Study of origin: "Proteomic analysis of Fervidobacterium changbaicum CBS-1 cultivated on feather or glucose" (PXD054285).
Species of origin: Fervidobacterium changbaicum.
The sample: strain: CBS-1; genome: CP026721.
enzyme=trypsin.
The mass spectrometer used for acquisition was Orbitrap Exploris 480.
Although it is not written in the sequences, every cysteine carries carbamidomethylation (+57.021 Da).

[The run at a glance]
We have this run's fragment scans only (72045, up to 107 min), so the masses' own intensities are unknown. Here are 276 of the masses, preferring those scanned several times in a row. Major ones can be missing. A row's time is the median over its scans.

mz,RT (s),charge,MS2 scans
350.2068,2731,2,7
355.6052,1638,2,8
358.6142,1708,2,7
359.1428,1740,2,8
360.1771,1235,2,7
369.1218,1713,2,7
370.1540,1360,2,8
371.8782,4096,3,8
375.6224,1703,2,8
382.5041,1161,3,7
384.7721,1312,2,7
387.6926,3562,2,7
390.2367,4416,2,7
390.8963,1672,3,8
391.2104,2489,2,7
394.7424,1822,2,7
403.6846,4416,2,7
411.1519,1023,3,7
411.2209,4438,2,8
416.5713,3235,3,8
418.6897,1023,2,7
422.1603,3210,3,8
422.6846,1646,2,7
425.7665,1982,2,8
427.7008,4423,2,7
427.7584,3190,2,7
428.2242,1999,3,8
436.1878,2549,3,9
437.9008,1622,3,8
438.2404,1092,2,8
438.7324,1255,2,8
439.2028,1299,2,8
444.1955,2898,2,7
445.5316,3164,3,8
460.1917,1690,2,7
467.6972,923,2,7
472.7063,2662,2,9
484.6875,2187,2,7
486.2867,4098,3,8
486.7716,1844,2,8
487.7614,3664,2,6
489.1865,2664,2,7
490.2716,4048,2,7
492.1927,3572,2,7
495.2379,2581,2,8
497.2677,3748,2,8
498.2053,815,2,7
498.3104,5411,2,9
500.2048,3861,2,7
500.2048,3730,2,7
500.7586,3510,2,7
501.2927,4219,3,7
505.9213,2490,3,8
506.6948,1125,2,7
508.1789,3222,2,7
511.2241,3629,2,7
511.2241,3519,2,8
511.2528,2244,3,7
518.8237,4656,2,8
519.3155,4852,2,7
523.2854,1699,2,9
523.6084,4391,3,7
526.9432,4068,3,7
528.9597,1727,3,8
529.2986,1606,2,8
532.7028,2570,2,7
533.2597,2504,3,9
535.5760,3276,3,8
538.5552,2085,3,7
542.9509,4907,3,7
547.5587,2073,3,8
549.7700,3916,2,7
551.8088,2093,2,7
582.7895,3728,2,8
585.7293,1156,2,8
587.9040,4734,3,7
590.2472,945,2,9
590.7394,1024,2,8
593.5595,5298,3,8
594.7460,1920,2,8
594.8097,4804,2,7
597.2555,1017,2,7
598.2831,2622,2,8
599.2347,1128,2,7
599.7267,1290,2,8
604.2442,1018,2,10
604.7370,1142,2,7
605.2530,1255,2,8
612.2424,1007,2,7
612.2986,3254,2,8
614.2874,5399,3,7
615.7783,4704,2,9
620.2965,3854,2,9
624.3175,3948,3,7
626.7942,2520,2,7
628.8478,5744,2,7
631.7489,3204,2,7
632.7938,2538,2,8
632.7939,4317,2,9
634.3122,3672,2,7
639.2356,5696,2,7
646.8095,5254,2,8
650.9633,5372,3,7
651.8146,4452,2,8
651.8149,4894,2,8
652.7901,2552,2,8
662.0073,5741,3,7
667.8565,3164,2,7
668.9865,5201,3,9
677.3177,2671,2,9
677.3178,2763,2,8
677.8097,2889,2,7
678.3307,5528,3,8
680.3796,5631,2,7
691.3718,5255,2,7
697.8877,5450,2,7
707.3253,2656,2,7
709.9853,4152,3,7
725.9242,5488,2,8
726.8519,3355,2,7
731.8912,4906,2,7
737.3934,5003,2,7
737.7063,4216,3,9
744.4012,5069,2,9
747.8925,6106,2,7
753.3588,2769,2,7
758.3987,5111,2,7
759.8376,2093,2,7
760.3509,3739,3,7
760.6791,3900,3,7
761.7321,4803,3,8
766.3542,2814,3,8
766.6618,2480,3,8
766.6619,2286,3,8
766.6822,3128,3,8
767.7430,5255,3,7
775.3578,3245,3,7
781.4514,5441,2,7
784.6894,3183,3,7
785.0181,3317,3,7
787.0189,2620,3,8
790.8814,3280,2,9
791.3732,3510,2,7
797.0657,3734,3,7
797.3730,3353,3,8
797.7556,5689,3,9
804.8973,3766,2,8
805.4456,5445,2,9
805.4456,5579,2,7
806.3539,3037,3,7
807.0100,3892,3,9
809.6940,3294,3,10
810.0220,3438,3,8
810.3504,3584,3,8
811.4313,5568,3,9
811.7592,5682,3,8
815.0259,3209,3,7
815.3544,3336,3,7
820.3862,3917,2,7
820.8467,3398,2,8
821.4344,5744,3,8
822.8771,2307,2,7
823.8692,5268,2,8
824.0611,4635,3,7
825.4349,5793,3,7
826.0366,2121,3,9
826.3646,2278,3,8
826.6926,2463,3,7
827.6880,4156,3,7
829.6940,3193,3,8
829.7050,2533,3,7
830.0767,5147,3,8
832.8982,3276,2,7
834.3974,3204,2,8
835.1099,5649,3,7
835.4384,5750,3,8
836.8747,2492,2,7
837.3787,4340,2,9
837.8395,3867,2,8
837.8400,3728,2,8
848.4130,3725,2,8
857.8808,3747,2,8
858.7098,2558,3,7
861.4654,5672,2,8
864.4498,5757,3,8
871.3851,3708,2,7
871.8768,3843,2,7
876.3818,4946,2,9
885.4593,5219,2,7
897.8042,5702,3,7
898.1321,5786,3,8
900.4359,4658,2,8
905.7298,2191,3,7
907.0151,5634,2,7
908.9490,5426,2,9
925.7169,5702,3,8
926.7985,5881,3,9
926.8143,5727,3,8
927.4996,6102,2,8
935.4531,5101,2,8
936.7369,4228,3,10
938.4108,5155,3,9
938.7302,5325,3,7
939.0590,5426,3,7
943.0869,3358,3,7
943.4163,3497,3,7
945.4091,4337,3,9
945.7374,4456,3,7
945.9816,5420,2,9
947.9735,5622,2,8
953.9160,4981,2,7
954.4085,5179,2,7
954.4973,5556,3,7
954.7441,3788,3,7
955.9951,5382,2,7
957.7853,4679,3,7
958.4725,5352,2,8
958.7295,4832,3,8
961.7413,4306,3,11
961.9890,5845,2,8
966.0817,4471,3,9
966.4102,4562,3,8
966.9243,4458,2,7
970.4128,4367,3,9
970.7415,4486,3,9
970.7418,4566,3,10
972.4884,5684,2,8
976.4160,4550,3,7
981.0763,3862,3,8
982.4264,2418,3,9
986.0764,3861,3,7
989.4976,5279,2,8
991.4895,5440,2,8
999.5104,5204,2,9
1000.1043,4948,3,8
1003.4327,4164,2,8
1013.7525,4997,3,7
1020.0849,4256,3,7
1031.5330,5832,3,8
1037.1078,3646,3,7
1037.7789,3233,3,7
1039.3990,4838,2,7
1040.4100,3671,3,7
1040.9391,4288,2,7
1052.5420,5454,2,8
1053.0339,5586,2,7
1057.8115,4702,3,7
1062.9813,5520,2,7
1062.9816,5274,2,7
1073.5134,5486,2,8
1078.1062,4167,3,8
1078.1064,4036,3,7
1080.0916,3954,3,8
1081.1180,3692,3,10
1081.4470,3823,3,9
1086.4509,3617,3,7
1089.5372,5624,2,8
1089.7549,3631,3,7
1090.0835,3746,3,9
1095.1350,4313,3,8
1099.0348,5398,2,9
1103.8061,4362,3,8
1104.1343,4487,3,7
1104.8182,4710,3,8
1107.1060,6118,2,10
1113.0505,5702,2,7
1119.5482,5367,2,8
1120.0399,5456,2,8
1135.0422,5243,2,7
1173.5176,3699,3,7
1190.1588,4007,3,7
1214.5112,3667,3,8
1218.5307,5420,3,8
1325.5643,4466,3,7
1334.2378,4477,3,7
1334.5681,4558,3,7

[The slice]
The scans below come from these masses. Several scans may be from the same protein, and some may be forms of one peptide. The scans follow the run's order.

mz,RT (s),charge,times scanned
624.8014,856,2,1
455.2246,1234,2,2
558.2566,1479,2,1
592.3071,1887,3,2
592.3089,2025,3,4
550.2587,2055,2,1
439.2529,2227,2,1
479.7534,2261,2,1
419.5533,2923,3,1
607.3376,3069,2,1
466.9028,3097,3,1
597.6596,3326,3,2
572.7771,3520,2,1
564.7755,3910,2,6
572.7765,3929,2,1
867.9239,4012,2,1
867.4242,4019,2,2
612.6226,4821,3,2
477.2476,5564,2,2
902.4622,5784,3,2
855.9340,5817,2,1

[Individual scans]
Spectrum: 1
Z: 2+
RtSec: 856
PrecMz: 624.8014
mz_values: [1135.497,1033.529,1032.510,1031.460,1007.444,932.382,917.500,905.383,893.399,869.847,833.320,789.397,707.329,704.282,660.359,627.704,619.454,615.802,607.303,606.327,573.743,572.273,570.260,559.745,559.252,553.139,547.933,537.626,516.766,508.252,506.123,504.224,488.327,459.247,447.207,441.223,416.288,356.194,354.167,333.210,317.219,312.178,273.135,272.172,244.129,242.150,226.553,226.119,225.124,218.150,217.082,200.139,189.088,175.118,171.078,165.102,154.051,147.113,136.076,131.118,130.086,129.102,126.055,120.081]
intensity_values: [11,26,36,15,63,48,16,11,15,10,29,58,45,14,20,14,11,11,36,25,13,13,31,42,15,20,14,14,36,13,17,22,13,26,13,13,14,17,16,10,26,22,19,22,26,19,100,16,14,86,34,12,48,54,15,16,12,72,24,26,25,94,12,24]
Assigned peaks: y1 (147.113), y2 (218.150), y3 (317.219), y4 (416.288), y6 (660.359), y7 (789.397), y8 (917.500), y8++ (459.247), y9 (1032.510), y9++ (516.766), b2 (217.082), b6 (704.282), b7 (833.320), b8 (932.382), b9 (1031.460), y1-H2O (129.102), y1-NH3 (130.086), y2-H2O (200.139), y9-NH3++ (508.252), y10-H2O++ (572.273), a2 (189.088), prec-H2O++ (615.802)
Candidate: SEDKEDEVVAK
Confidence: confident
Next best: nothing close
Source protein: Glycoside hydrolase family 65 protein (CBS1_05475, A0AAE5XAZ7)

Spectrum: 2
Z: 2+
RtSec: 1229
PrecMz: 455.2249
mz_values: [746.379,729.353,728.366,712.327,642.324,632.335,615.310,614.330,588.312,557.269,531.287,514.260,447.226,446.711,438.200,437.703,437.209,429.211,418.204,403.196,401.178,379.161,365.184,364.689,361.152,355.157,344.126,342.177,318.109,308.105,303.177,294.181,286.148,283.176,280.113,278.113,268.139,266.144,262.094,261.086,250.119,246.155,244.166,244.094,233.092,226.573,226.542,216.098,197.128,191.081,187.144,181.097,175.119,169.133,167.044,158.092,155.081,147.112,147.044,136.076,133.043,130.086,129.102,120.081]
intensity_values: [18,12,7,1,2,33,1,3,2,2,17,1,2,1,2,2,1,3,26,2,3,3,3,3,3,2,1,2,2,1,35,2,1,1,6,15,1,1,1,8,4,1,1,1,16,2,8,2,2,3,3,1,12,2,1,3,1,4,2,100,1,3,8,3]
Assigned peaks: y1 (175.119), y2 (246.155), y3 (303.177), y4 (418.204), y5 (531.287), y6 (632.335), y7 (746.379), b2 (278.113), b3 (379.161), y1-NH3 (158.092), y3-NH3 (286.148), y4-NH3 (401.178), y5-NH3 (514.260), y6-H2O (614.330), y6-NH3 (615.310), y7-H2O (728.366), y7-NH3 (729.353), y7-H2O++ (364.689), b2-NH3 (261.086), b3-H2O (361.152), a2 (250.119), prec-NH3++ (446.711), NT internal (216.098), DGA internal (244.094), immonium Y (136.076)
Candidate: YNTLDGAR
Confidence: confident
Next best: nothing close
Source protein: Glycoside hydrolase family 65 protein (CBS1_05475, A0AAE5XAZ7)

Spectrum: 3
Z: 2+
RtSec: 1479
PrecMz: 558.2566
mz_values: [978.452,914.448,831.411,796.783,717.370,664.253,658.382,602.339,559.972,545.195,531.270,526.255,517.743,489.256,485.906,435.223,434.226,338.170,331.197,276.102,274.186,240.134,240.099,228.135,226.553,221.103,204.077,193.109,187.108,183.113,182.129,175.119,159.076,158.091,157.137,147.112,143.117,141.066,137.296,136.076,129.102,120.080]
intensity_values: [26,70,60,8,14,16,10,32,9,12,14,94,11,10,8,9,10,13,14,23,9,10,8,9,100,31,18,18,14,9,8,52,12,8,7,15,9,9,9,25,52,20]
Assigned peaks: y1 (175.119), y3 (489.256), y4 (602.339), y5 (717.370), y6 (831.411), y7 (978.452), y1-NH3 (158.091), y7-CH4SO (914.448), b2-CH4SO (221.103), prec-CH4SO++ (526.255)
Candidate: HM[Oxidation]NDIWQR
Confidence: confident
Next best: nothing close
Source protein: Glycoside hydrolase family 65 protein (CBS1_05475, A0AAE5XAZ7)

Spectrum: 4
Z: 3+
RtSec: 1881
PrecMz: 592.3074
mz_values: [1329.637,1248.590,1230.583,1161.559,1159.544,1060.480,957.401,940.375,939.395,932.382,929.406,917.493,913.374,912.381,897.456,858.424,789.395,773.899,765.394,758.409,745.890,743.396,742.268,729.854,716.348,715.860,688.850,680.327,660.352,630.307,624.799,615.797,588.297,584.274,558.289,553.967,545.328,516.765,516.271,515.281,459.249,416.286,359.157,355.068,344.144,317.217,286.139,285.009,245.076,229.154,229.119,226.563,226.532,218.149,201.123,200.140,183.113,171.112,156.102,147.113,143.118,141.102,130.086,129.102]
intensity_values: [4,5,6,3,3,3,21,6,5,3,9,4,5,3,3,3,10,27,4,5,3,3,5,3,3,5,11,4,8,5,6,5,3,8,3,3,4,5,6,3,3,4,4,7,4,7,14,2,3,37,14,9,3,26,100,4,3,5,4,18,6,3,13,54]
Against scan 1, this peptide measures about 526.31 Da heavier. Shared peaks include scan 1's y2, y3, y4, y6, y7, y8, y8++ and y9++. Shifted by that mass: scan 1's b2 to 743.396 (b7 here), b6 to 1230.583 (b11 here).
Assigned peaks: y1 (147.113), y2 (218.149), y3 (317.217), y4 (416.286), y5 (545.328), y6 (660.352), y7 (789.395), y8 (917.493), y8++ (459.249), y9++ (516.765), y10 (1161.559), y11 (1248.590), y11++ (624.799), y12++ (688.850), y14++ (773.899), y14+++ (516.271), y15+++ (553.967), b2 (229.119), b3 (286.139), b7 (743.396), b8 (858.424), b10++ (558.289), b11 (1230.583), b11++ (615.797), b12++ (680.327), b13++ (729.854), y1-H2O (129.102), y1-NH3 (130.086), y2-H2O (200.140), y14-NH3++ (765.394), a2 (201.123), IG-CO internal (143.118), IG internal (171.112), ED internal (245.076), DEV internal (344.144)
Candidate: DIGLKSEDKEDEVVAK
Confidence: confident
Next best: nothing close
Source protein: Glycoside hydrolase family 65 protein (CBS1_05475, A0AAE5XAZ7)

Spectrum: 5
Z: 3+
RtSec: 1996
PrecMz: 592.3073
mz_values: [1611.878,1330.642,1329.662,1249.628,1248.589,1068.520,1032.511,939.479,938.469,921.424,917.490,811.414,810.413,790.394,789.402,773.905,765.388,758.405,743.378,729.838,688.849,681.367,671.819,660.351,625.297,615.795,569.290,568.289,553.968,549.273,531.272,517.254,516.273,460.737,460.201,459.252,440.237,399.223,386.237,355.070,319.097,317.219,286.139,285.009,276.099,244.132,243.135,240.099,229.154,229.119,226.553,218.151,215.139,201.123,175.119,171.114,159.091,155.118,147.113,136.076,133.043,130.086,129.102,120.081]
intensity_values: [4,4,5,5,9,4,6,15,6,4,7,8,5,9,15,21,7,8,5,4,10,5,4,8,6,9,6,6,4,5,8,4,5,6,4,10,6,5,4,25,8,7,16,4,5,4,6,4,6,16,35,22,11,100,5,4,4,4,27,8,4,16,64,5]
The same precursor as scan 4, but 2 min later. Shared peaks include scan 4's y7, y8, y8++, y11, y12++, y14++, y14+++ and y15+++.
Assigned peaks: y1 (147.113), y2 (218.151), y3 (317.219), y6 (660.351), y7 (789.402), y8 (917.490), y8++ (459.252), y9 (1032.511), y11 (1248.589), y12++ (688.849), y14++ (773.905), y14+++ (516.273), y15+++ (553.968), b2 (229.119), b3 (286.139), b4 (399.223), b11++ (615.795), b13++ (729.838), y1-H2O (129.102), y1-NH3 (130.086), y14-NH3++ (765.388), b10-H2O++ (549.273), a2 (201.123), IG internal (171.114), GLKS internal (386.237), KSED internal (460.201)
Candidate: DIGLKSEDKEDEVVAK
Confidence: confident
Next best: nothing close
Source protein: Glycoside hydrolase family 65 protein (CBS1_05475, A0AAE5XAZ7)

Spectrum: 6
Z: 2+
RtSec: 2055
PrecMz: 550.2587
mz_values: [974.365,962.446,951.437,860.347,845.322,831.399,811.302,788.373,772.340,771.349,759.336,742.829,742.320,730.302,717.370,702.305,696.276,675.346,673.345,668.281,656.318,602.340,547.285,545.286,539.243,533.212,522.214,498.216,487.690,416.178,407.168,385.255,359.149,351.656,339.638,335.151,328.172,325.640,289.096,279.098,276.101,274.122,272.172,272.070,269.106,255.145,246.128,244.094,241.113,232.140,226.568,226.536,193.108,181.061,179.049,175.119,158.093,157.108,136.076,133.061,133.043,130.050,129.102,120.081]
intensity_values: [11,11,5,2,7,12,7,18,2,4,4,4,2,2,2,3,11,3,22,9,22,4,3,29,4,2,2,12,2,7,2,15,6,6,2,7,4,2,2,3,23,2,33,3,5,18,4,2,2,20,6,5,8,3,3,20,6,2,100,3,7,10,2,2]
Against scan 3, the neutral mass is about 16.00 Da lighter. Recurring here: scan 3's y1, y4, y5 and y6. Moved by the same mass: that scan's y7 to 962.446.
Assigned peaks: y1 (175.119), y4 (602.340), y5 (717.370), y6 (831.399), y7 (962.446), b2 (269.106), y1-H2O (157.108), y1-NH3 (158.093), a2 (241.113)
Candidate: HMNDIWQR
Confidence: probable
Next best: nothing close
Source protein: Glycoside hydrolase family 65 protein (CBS1_05475, A0AAE5XAZ7)

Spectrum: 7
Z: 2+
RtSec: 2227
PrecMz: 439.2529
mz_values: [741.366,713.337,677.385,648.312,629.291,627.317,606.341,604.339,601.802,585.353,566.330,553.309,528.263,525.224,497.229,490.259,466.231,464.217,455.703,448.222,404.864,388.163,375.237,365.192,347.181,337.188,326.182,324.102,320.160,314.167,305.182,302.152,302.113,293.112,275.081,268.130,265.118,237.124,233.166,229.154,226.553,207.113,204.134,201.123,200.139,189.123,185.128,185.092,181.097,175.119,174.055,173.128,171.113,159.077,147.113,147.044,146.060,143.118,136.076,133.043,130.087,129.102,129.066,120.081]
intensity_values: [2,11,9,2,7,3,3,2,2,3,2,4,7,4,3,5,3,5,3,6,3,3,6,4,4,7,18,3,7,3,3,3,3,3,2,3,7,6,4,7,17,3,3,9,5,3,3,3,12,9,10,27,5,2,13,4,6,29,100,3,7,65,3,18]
Assigned peaks: y1 (147.113), y2 (204.134), y3 (305.182), y6 (606.341), y7 (677.385), b2 (201.123), y1-H2O (129.102), y1-NH3 (130.087), a2 (173.128)
Candidate: SLATSLTGK
Confidence: possible
Next best: nothing close
Source protein: Glycoside hydrolase family 65 protein (CBS1_05475, A0AAE5XAZ7), if the peptide is right

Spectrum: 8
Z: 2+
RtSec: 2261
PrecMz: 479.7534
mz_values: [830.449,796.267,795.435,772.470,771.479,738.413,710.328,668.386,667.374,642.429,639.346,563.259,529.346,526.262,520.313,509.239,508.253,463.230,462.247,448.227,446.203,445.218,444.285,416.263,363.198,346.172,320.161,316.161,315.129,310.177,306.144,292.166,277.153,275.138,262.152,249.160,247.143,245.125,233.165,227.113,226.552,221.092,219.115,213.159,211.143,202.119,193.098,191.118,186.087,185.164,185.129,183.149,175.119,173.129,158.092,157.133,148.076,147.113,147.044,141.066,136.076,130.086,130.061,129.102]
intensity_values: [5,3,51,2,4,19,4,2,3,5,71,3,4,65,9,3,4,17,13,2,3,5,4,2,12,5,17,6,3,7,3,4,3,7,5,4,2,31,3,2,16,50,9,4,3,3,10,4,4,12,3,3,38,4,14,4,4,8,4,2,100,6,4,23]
Assigned peaks: y1 (175.119), y2 (262.152), y3 (363.198), y4 (526.262), y5 (639.346), y6 (738.413), y7 (795.435), b2 (221.092), b3 (320.161), y1-NH3 (158.092), y2-NH3 (245.125), y3-NH3 (346.172), y4-H2O (508.253), y4-NH3 (509.239), a2 (193.098), a3 (292.166), VI-CO internal (185.164), VI internal (213.159), IY-CO internal (249.160), IY internal (277.153), immonium Y (136.076)
Candidate: YGVIYTSR
Confidence: confident
Next best: nothing close
Source protein: Glycoside hydrolase family 65 protein (CBS1_05475, A0AAE5XAZ7)

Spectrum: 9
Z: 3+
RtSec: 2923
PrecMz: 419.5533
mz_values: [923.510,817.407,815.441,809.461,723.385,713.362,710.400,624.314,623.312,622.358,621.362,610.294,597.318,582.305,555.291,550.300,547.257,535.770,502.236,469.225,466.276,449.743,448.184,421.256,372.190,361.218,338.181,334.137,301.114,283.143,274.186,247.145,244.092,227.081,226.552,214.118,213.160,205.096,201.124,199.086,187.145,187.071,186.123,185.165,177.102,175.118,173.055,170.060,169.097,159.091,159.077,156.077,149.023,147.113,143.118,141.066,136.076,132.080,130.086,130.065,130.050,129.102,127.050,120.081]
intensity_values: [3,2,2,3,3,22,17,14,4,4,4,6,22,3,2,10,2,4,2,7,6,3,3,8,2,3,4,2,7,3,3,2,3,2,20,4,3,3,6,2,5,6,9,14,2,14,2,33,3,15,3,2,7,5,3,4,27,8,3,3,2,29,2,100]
Assigned peaks: y1 (147.113), y3 (466.276), y4 (597.318), y5 (710.400), y6 (809.461), y7 (923.510), y9++ (555.291), b2 (205.096), b3 (334.137), b4 (448.184), b5 (547.257), y1-H2O (129.102), y1-NH3 (130.086), a2 (177.102), GEN internal (301.114), immonium F (120.081), immonium Y (136.076)
Candidate: FGENVLMYRK
Confidence: confident
Next best: nothing close
Source protein: Glycoside hydrolase family 65 protein (CBS1_05475, A0AAE5XAZ7)

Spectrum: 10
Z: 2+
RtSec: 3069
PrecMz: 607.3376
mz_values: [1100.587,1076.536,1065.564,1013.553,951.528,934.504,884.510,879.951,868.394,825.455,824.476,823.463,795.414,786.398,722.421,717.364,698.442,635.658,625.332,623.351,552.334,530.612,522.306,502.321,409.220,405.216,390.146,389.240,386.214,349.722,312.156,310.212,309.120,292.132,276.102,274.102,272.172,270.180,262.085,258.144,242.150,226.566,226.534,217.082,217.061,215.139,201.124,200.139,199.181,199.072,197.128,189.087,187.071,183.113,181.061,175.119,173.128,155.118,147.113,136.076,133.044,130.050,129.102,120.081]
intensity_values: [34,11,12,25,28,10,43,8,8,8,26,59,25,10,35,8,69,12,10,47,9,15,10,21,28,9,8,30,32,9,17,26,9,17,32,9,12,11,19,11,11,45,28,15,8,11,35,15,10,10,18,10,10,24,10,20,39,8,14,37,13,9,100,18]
Assigned peaks: y1 (147.113), y3 (389.240), y4 (502.321), y6 (698.442), y6++ (349.722), y8 (884.510), y9 (1013.553), y10 (1100.587), b2 (201.124), y1-H2O (129.102), y2-H2O (258.144), b2-H2O (183.113), b3-H2O (312.156), a2 (173.128), SEG internal (274.102), PVI internal (310.212)
Candidate: LSEGEPVILEK
Confidence: confident
Next best: nothing close
Source protein: Glycoside hydrolase family 65 protein (CBS1_05475, A0AAE5XAZ7)

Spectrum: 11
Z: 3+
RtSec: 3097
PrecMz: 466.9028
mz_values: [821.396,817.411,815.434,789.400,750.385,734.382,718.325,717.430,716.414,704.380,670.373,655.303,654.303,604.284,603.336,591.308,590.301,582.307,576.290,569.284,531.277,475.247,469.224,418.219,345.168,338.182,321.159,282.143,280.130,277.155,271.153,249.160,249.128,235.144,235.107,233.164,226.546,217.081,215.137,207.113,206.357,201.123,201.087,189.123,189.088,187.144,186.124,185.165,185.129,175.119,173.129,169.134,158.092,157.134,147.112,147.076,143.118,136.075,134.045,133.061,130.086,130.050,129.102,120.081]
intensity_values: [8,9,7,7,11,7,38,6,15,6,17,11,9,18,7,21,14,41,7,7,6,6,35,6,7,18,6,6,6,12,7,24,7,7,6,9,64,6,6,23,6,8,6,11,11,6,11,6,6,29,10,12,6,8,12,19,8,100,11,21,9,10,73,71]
Assigned peaks: y1 (175.119), y2 (338.182), y3 (469.224), y4 (582.307), b2 (271.153), b3 (418.219), b4 (475.247), b5 (604.284), b6 (718.325), y1-NH3 (158.092), y2-NH3 (321.159), a5 (576.290), immonium F (120.081), immonium Y (136.075)
Candidate: NRFGENVLMYR
Confidence: confident
Next best: nothing close
Source protein: Glycoside hydrolase family 65 protein (CBS1_05475, A0AAE5XAZ7)

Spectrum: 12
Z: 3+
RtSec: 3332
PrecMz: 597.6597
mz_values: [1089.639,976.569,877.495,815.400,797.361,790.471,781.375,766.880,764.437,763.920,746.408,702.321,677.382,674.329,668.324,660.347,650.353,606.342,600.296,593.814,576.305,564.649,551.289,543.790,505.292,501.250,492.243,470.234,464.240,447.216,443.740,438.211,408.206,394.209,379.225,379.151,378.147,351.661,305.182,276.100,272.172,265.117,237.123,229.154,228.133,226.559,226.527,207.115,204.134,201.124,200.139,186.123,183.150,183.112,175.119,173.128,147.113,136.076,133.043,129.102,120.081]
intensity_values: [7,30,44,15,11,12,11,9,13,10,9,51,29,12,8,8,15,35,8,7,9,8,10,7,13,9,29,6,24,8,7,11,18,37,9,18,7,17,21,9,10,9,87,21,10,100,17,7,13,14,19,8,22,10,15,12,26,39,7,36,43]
Assigned peaks: y1 (147.113), y2 (204.134), y3 (305.182), y5 (505.292), y6 (606.342), y7 (677.382), y8 (790.471), y9 (877.495), y10 (976.569), y11 (1089.639), y15++ (763.920), b2 (265.117), b6 (702.321), b6++ (351.661), b7 (815.400), b7++ (408.206), b9++ (501.250), y1-H2O (129.102), y2-H2O (186.123), y4-NH3++ (201.124), y7-NH3 (660.347), b9-H2O++ (492.243), a2 (237.123), DKGH internal (438.211), immonium Y (136.076)
Candidate: TYDKGHIVSLATSLTGK
Confidence: confident
Next best: nothing close
Source protein: Glycoside hydrolase family 65 protein (CBS1_05475, A0AAE5XAZ7)

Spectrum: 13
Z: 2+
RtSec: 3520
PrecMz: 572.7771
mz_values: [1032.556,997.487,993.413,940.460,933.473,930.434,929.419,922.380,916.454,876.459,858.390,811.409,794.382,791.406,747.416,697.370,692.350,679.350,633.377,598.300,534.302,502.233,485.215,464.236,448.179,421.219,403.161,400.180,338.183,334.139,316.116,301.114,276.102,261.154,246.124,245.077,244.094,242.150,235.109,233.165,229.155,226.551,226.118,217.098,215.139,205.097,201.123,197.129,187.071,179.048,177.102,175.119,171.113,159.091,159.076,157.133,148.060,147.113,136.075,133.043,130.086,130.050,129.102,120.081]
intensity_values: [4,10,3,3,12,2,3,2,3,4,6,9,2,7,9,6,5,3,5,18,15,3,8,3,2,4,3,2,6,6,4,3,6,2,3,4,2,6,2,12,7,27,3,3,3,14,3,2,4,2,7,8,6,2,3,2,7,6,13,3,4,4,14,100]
Against scan 9, the neutral mass is about 112.10 Da lighter. The peaks in common include scan 9's b2, b3 and b4. Shifted by that mass: that scan's y4 to 485.215 (y3 here), y5 to 598.300 (y4 here), y6 to 697.370 (y5 here), y7 to 811.409 (y6 here).
Assigned peaks: y1 (175.119), y2 (338.183), y3 (485.215), y4 (598.300), y5 (697.370), y6 (811.409), y7 (940.460), y8 (997.487), b2 (205.097), b3 (334.139), b4 (448.179), y3-CH4SO (421.219), y4-CH4SO (534.302), y6-CH4SO (747.416), y6-NH3 (794.382), y7-CH4SO (876.459), y8-CH4SO (933.473), a2 (177.102), GE-CO internal (159.076), GE internal (187.071), EN internal (244.094), GEN internal (301.114), GENV internal (400.180), immonium F (120.081), immonium Y (136.075)
Candidate: FGENVLM[Oxidation]YR
Confidence: confident
Next best: nothing close
Source protein: Glycoside hydrolase family 65 protein (CBS1_05475, A0AAE5XAZ7)
Probably mixed in: LGAIVDITESK (2+), giving y1 (147.113), b2 (171.113), b3 (242.150), y4 (464.236), y6 (692.350), y10 (1032.556)

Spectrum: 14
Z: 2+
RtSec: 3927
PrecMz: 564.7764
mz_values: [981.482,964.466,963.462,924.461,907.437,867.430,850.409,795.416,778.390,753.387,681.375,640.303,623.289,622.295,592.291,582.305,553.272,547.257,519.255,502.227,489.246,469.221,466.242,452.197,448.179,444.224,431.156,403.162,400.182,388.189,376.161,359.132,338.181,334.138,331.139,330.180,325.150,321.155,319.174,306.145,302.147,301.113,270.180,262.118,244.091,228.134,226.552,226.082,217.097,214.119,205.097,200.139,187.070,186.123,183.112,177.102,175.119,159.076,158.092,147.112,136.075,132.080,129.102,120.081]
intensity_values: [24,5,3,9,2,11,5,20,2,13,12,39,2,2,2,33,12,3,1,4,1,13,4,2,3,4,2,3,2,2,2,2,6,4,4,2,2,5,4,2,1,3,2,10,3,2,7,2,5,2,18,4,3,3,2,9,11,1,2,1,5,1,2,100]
Relative to scan 13, this peptide measures about 16.00 Da lighter. Shared peaks include that scan's b2, b3, b4, y1 and y2. Shifted by that mass: that scan's y3 to 469.221, y4 to 582.305, y5 to 681.375, y6 to 795.416, y7 to 924.461.
Assigned peaks: y1 (175.119), y2 (338.181), y3 (469.221), y4 (582.305), y5 (681.375), y6 (795.416), y7 (924.461), y8 (981.482), b2 (205.097), b3 (334.138), b4 (448.179), y1-NH3 (158.092), y2-NH3 (321.155), y3-NH3 (452.197), y6-NH3 (778.390), y7-NH3 (907.437), y8-H2O (963.462), b4-NH3 (431.156), a2 (177.102), a3 (306.145), GE-CO internal (159.076), NV-CO internal (186.123), GE internal (187.070), NV internal (214.119), EN-H2O internal (226.082), EN internal (244.091), GEN internal (301.113), GENV internal (400.182), immonium F (120.081), immonium Y (136.075)
Candidate: FGENVLMYR
Confidence: confident
Next best: nothing close
Source protein: Glycoside hydrolase family 65 protein (CBS1_05475, A0AAE5XAZ7)

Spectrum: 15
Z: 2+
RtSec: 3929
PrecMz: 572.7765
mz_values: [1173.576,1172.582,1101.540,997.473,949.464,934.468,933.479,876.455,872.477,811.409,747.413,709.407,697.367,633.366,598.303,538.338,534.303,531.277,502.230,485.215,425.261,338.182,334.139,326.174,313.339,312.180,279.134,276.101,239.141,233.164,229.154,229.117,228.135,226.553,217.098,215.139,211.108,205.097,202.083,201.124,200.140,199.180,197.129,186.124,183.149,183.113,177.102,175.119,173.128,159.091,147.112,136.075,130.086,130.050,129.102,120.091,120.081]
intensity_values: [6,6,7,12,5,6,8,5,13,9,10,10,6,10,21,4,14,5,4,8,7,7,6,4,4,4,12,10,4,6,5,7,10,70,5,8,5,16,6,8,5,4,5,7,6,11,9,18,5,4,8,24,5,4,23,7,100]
Same precursor as scan 13, but 7 min later. The peaks in common include that scan's b3, y1, y2, y3, y4, y5, y6 and y8.
Assigned peaks: y1 (175.119), y2 (338.182), y3 (485.215), y4 (598.303), y5 (697.367), y6 (811.409), y8 (997.473), b2 (205.097), b3 (334.139), y4-CH4SO (534.303), y6-CH4SO (747.413), y7-CH4SO (876.455), y8-CH4SO (933.479), a2 (177.102), immonium F (120.081), immonium Y (136.075)
Candidate: FGENVLM[Oxidation]YR
Confidence: confident
Next best: nothing close
Source protein: Glycoside hydrolase family 65 protein (CBS1_05475, A0AAE5XAZ7)
Probably mixed in: LNSDLANDYGNLLHR (3+), giving b2 (228.135), y2 (312.180), y3 (425.261), y6 (709.407), y7 (872.477), y9 (1101.540), y10 (1172.582)

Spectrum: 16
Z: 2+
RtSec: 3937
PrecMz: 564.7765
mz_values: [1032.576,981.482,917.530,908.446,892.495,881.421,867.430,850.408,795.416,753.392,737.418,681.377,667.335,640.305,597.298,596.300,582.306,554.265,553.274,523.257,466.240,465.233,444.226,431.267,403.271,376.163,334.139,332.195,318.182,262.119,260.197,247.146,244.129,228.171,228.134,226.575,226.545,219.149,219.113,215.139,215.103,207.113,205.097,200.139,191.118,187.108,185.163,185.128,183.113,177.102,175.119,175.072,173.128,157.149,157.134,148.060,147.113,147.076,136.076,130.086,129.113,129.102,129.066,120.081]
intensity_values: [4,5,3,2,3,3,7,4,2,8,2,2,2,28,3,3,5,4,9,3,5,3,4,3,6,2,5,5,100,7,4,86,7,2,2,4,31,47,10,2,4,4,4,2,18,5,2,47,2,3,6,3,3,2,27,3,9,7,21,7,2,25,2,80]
The same precursor as scan 14 and at about the same time. The peaks in common include scan 14's b2, b3, y1, y4, y5, y6 and y8.
Assigned peaks: y1 (175.119), y4 (582.306), y5 (681.377), y6 (795.416), y8 (981.482), b2 (205.097), b3 (334.139), a2 (177.102), immonium F (120.081), immonium R (129.113), immonium Y (136.076)
Candidate: FGENVLMYR
Confidence: confident
Next best: nothing close
Source protein: Glycoside hydrolase family 65 protein (CBS1_05475, A0AAE5XAZ7)

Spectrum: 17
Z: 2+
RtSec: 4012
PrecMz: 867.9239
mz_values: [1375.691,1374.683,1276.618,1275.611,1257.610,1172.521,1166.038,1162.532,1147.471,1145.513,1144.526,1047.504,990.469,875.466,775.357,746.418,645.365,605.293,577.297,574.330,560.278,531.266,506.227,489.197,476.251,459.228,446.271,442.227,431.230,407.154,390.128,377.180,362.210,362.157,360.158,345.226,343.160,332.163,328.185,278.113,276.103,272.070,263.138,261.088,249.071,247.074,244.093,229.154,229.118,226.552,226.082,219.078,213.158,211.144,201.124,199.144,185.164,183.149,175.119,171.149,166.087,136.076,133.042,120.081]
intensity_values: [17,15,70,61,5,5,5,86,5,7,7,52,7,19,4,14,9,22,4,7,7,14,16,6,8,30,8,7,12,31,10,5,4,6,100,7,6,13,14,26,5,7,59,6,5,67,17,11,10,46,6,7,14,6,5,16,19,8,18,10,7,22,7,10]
Assigned peaks: y1 (175.119), y3 (345.226), y4 (446.271), y5 (574.330), y6 (645.365), y7 (746.418), y10 (1047.504), y11 (1162.532), y12 (1275.611), y13 (1374.683), b2 (247.074), b3 (360.158), b4 (459.228), y11-H2O (1144.526), y11-NH3 (1145.513), y12-H2O (1257.610), a2 (219.078), a3 (332.163), a4 (431.230), IV-CO internal (185.164), DI-CO internal (201.124), IV internal (213.158), DI internal (229.118), DIV internal (328.185), y12 13C (1276.618), y13 13C (1375.691)
Candidate: MDIVIDGDETAQTGIR as its M+1 isotope
Confidence: confident
Next best: nothing close
Source protein: Glycoside hydrolase family 65 protein (CBS1_05475, A0AAE5XAZ7)

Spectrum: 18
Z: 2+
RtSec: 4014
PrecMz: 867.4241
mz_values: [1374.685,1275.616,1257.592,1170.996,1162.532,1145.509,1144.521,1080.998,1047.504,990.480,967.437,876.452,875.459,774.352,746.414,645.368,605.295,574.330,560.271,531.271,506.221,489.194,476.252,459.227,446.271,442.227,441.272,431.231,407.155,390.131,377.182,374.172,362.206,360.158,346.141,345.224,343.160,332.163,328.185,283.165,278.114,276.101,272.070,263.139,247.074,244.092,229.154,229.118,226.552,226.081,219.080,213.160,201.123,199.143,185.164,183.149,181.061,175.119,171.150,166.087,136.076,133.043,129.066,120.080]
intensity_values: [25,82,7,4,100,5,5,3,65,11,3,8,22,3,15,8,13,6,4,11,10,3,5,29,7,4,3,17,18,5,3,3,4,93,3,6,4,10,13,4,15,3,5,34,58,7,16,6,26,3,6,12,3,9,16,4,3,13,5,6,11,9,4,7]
Assigned peaks: y1 (175.119), y3 (345.224), y4 (446.271), y5 (574.330), y6 (645.368), y7 (746.414), y8 (875.459), y9 (990.480), y10 (1047.504), y11 (1162.532), y12 (1275.616), y13 (1374.685), b2 (247.074), b3 (360.158), b4 (459.227), y11-H2O (1144.521), y11-NH3 (1145.509), a2 (219.080), a3 (332.163), a4 (431.231), IV-CO internal (185.164), DI-CO internal (201.123), IV internal (213.160), DI internal (229.118), DIV internal (328.185), DIVI internal (441.272)
Candidate: MDIVIDGDETAQTGIR
Confidence: confident
Next best: nothing close
Source protein: Glycoside hydrolase family 65 protein (CBS1_05475, A0AAE5XAZ7)

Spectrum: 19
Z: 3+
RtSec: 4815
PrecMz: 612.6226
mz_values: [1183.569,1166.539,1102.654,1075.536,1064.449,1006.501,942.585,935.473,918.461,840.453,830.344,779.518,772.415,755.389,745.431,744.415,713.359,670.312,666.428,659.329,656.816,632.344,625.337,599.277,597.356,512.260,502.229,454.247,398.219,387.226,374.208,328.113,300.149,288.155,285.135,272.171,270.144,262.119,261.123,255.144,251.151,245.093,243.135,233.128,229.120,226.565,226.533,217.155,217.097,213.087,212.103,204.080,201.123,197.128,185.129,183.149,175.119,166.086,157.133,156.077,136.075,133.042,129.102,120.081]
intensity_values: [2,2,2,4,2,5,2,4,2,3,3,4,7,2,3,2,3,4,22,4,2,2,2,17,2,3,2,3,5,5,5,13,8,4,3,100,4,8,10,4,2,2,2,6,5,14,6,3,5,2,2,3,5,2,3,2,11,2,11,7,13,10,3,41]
Assigned peaks: y1 (175.119), y2 (272.171), y4 (502.229), y5 (599.277), y6 (670.312), y7 (830.344), y9 (1064.449), b2 (262.119), b5 (659.329), b6 (772.415), b7 (935.473), b8 (1006.501), b9 (1166.539), y2-NH3 (255.144), b2-NH3 (245.093), b6-NH3 (755.389), b7-NH3 (918.461), a6 (744.415), PD internal (213.087), HL internal (251.151), FH internal (285.135), PDD internal (328.113), LFH internal (398.219), NLFH internal (512.260), immonium F (120.081), immonium C(cam) (133.042), immonium Y (136.075)
Candidate: FNLFHLYACAPDDPR
Confidence: confident
Next best: nothing close
Source protein: Glycoside hydrolase family 65 protein (CBS1_05475, A0AAE5XAZ7)

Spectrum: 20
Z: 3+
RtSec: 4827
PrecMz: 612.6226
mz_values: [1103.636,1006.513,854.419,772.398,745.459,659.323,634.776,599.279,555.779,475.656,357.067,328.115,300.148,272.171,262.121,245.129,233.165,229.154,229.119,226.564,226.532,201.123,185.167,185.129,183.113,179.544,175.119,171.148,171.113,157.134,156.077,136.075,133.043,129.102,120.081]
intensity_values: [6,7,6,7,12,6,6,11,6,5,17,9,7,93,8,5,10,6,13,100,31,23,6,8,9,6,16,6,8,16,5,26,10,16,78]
Same precursor as scan 19 and at about the same time. Shared peaks include scan 19's b2, b5, b8, y1, y2 and y5.
Assigned peaks: y1 (175.119), y2 (272.171), y5 (599.279), b2 (262.121), b5 (659.323), b8 (1006.513), PDD internal (328.115), immonium F (120.081), immonium C(cam) (133.043), immonium Y (136.075)
Candidate: FNLFHLYACAPDDPR
Confidence: probable
Next best: nothing close
Source protein: Glycoside hydrolase family 65 protein (CBS1_05475, A0AAE5XAZ7)

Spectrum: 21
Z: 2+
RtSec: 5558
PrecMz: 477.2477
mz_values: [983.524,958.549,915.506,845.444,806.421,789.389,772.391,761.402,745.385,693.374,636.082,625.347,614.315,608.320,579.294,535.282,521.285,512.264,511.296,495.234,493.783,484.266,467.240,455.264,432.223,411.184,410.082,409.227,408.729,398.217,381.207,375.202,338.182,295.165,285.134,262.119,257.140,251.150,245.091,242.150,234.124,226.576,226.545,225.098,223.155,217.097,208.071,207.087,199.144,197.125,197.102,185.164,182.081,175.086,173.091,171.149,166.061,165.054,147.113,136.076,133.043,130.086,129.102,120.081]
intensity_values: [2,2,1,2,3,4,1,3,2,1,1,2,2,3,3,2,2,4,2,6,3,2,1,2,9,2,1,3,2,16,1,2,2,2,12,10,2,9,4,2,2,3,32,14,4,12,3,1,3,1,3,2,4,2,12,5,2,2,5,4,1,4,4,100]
Assigned peaks: y1 (182.081), y2 (295.165), y3 (432.223), y4 (579.294), y6 (806.421), b2 (262.119), b3 (375.202), y6-NH3 (789.389), b2-NH3 (245.091), a2 (234.124), HL-CO internal (223.155), HL internal (251.150), FH-CO internal (257.140), FH internal (285.134), LFH internal (398.217), NLFH internal (512.264), immonium F (120.081), immonium Y (136.076)
Candidate: FNLFHLY
Confidence: probable
Next best: nothing close
Source protein: Glycoside hydrolase family 65 protein (CBS1_05475, A0AAE5XAZ7)

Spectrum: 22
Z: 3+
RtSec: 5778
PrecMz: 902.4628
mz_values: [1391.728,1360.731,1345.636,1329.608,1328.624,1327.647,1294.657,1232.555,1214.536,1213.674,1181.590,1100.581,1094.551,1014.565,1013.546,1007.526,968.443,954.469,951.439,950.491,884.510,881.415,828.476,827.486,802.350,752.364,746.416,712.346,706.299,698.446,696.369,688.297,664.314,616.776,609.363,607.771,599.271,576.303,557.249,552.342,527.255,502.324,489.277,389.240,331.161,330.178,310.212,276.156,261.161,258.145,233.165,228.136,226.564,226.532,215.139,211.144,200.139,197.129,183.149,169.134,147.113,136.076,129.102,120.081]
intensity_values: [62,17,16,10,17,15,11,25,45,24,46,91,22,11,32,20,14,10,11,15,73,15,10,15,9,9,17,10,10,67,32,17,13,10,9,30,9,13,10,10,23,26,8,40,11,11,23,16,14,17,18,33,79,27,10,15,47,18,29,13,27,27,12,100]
Relative to scan 10, the neutral mass is about 1491.71 Da heavier. The peaks in common include scan 10's y1, y3, y4, y6, y8, y9 and y10.
Assigned peaks: y1 (147.113), y2 (276.156), y3 (389.240), y4 (502.324), y6 (698.446), y7 (827.486), y8 (884.510), y9 (1013.546), y10 (1100.581), y11 (1213.674), y12 (1360.731), b2 (228.136), b5 (527.255), b7 (752.364), b8 (881.415), b9 (968.443), b11 (1232.555), b12 (1345.636), y1-H2O (129.102), y2-H2O (258.145), b11-H2O (1214.536), b12-H2O (1327.647), b12-NH3 (1328.624), a2 (200.139), PV-CO internal (169.134), PV internal (197.129), TI internal (215.139), IF-CO internal (233.165), IF internal (261.161), PVI internal (310.212), PVILE internal (552.342), PQESYT internal (706.299), immonium F (120.081), immonium Y (136.076)
Candidate: NIGQNPQESYTIFLSEGEPVILEK
Confidence: confident
Next best: nothing close
Source protein: Glycoside hydrolase family 65 protein (CBS1_05475, A0AAE5XAZ7)

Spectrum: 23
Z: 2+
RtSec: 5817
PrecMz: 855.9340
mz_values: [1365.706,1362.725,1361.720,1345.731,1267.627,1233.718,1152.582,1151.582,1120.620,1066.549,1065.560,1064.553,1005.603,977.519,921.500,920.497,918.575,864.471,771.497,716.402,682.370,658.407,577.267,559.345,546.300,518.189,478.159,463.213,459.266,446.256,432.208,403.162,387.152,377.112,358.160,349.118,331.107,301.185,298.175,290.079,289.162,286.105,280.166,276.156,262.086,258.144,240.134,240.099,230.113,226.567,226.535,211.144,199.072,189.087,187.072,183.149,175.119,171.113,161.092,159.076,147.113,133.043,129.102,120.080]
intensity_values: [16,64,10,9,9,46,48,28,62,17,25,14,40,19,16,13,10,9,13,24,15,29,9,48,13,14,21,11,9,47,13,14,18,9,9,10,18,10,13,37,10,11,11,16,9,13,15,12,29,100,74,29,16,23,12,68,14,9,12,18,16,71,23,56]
Assigned peaks: y1 (147.113), y2 (276.156), y4 (446.256), y5 (559.345), y6 (658.407), y7 (771.497), y8 (918.575), y9 (1005.603), y10 (1120.620), y11 (1233.718), y12 (1362.725), b2 (189.087), b3 (349.118), b4 (478.159), y1-H2O (129.102), y2-H2O (258.144), y12-NH3 (1345.731), b3-H2O (331.107), a2 (161.092), ELD internal (358.160), SCE internal (377.112), CEL internal (403.162), CELD internal (518.189), immonium F (120.080), immonium C(cam) (133.043)
Candidate: TSCELDSFIVLGLEK
Confidence: confident
Next best: nothing close
Source protein: Glycoside hydrolase family 65 protein (CBS1_05475, A0AAE5XAZ7)

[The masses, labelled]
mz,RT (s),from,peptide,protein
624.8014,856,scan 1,SEDKEDEVVAK,Glycoside hydrolase family 65 protein (A0AAE5XAZ7)
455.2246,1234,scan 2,YNTLDGAR,Glycoside hydrolase family 65 protein (A0AAE5XAZ7)
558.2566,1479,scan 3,HM[Oxidation]NDIWQR,Glycoside hydrolase family 65 protein (A0AAE5XAZ7)
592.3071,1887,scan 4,DIGLKSEDKEDEVVAK,Glycoside hydrolase family 65 protein (A0AAE5XAZ7)
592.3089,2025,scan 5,DIGLKSEDKEDEVVAK,Glycoside hydrolase family 65 protein (A0AAE5XAZ7)
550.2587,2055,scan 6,HMNDIWQR,Glycoside hydrolase family 65 protein (A0AAE5XAZ7)
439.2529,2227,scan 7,SLATSLTGK (uncertain),"Glycoside hydrolase family 65 protein (A0AAE5XAZ7), if the peptide is right"
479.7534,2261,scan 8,YGVIYTSR,Glycoside hydrolase family 65 protein (A0AAE5XAZ7)
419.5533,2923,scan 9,FGENVLMYRK,Glycoside hydrolase family 65 protein (A0AAE5XAZ7)
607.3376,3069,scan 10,LSEGEPVILEK,Glycoside hydrolase family 65 protein (A0AAE5XAZ7)
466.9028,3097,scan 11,NRFGENVLMYR,Glycoside hydrolase family 65 protein (A0AAE5XAZ7)
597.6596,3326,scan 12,TYDKGHIVSLATSLTGK,Glycoside hydrolase family 65 protein (A0AAE5XAZ7)
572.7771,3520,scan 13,FGENVLM[Oxidation]YR,Glycoside hydrolase family 65 protein (A0AAE5XAZ7)
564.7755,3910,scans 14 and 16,FGENVLMYR,Glycoside hydrolase family 65 protein (A0AAE5XAZ7)
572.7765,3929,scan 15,FGENVLM[Oxidation]YR,Glycoside hydrolase family 65 protein (A0AAE5XAZ7)
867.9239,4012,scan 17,MDIVIDGDETAQTGIR as its M+1 isotope,Glycoside hydrolase family 65 protein (A0AAE5XAZ7)
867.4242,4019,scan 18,MDIVIDGDETAQTGIR,Glycoside hydrolase family 65 protein (A0AAE5XAZ7)
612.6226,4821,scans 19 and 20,FNLFHLYACAPDDPR,Glycoside hydrolase family 65 protein (A0AAE5XAZ7)
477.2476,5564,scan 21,FNLFHLY,Glycoside hydrolase family 65 protein (A0AAE5XAZ7)
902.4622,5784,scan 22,NIGQNPQESYTIFLSEGEPVILEK,Glycoside hydrolase family 65 protein (A0AAE5XAZ7)
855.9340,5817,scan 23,TSCELDSFIVLGLEK,Glycoside hydrolase family 65 protein (A0AAE5XAZ7)

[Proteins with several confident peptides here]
- Scans 1, 2, 3, 4, 5, 6, 8, 9, 10, 11, 12, 13, 14, 15, 16, 17, 18, 19, 20, 21, 22 and 23: 15 peptides of Glycoside hydrolase family 65 protein (CBS1_05475, A0AAE5XAZ7). These scans cover residues 185-213, 216-278, 286-324 and 369-376 of its 762 residues. Scan 7 may belong here too.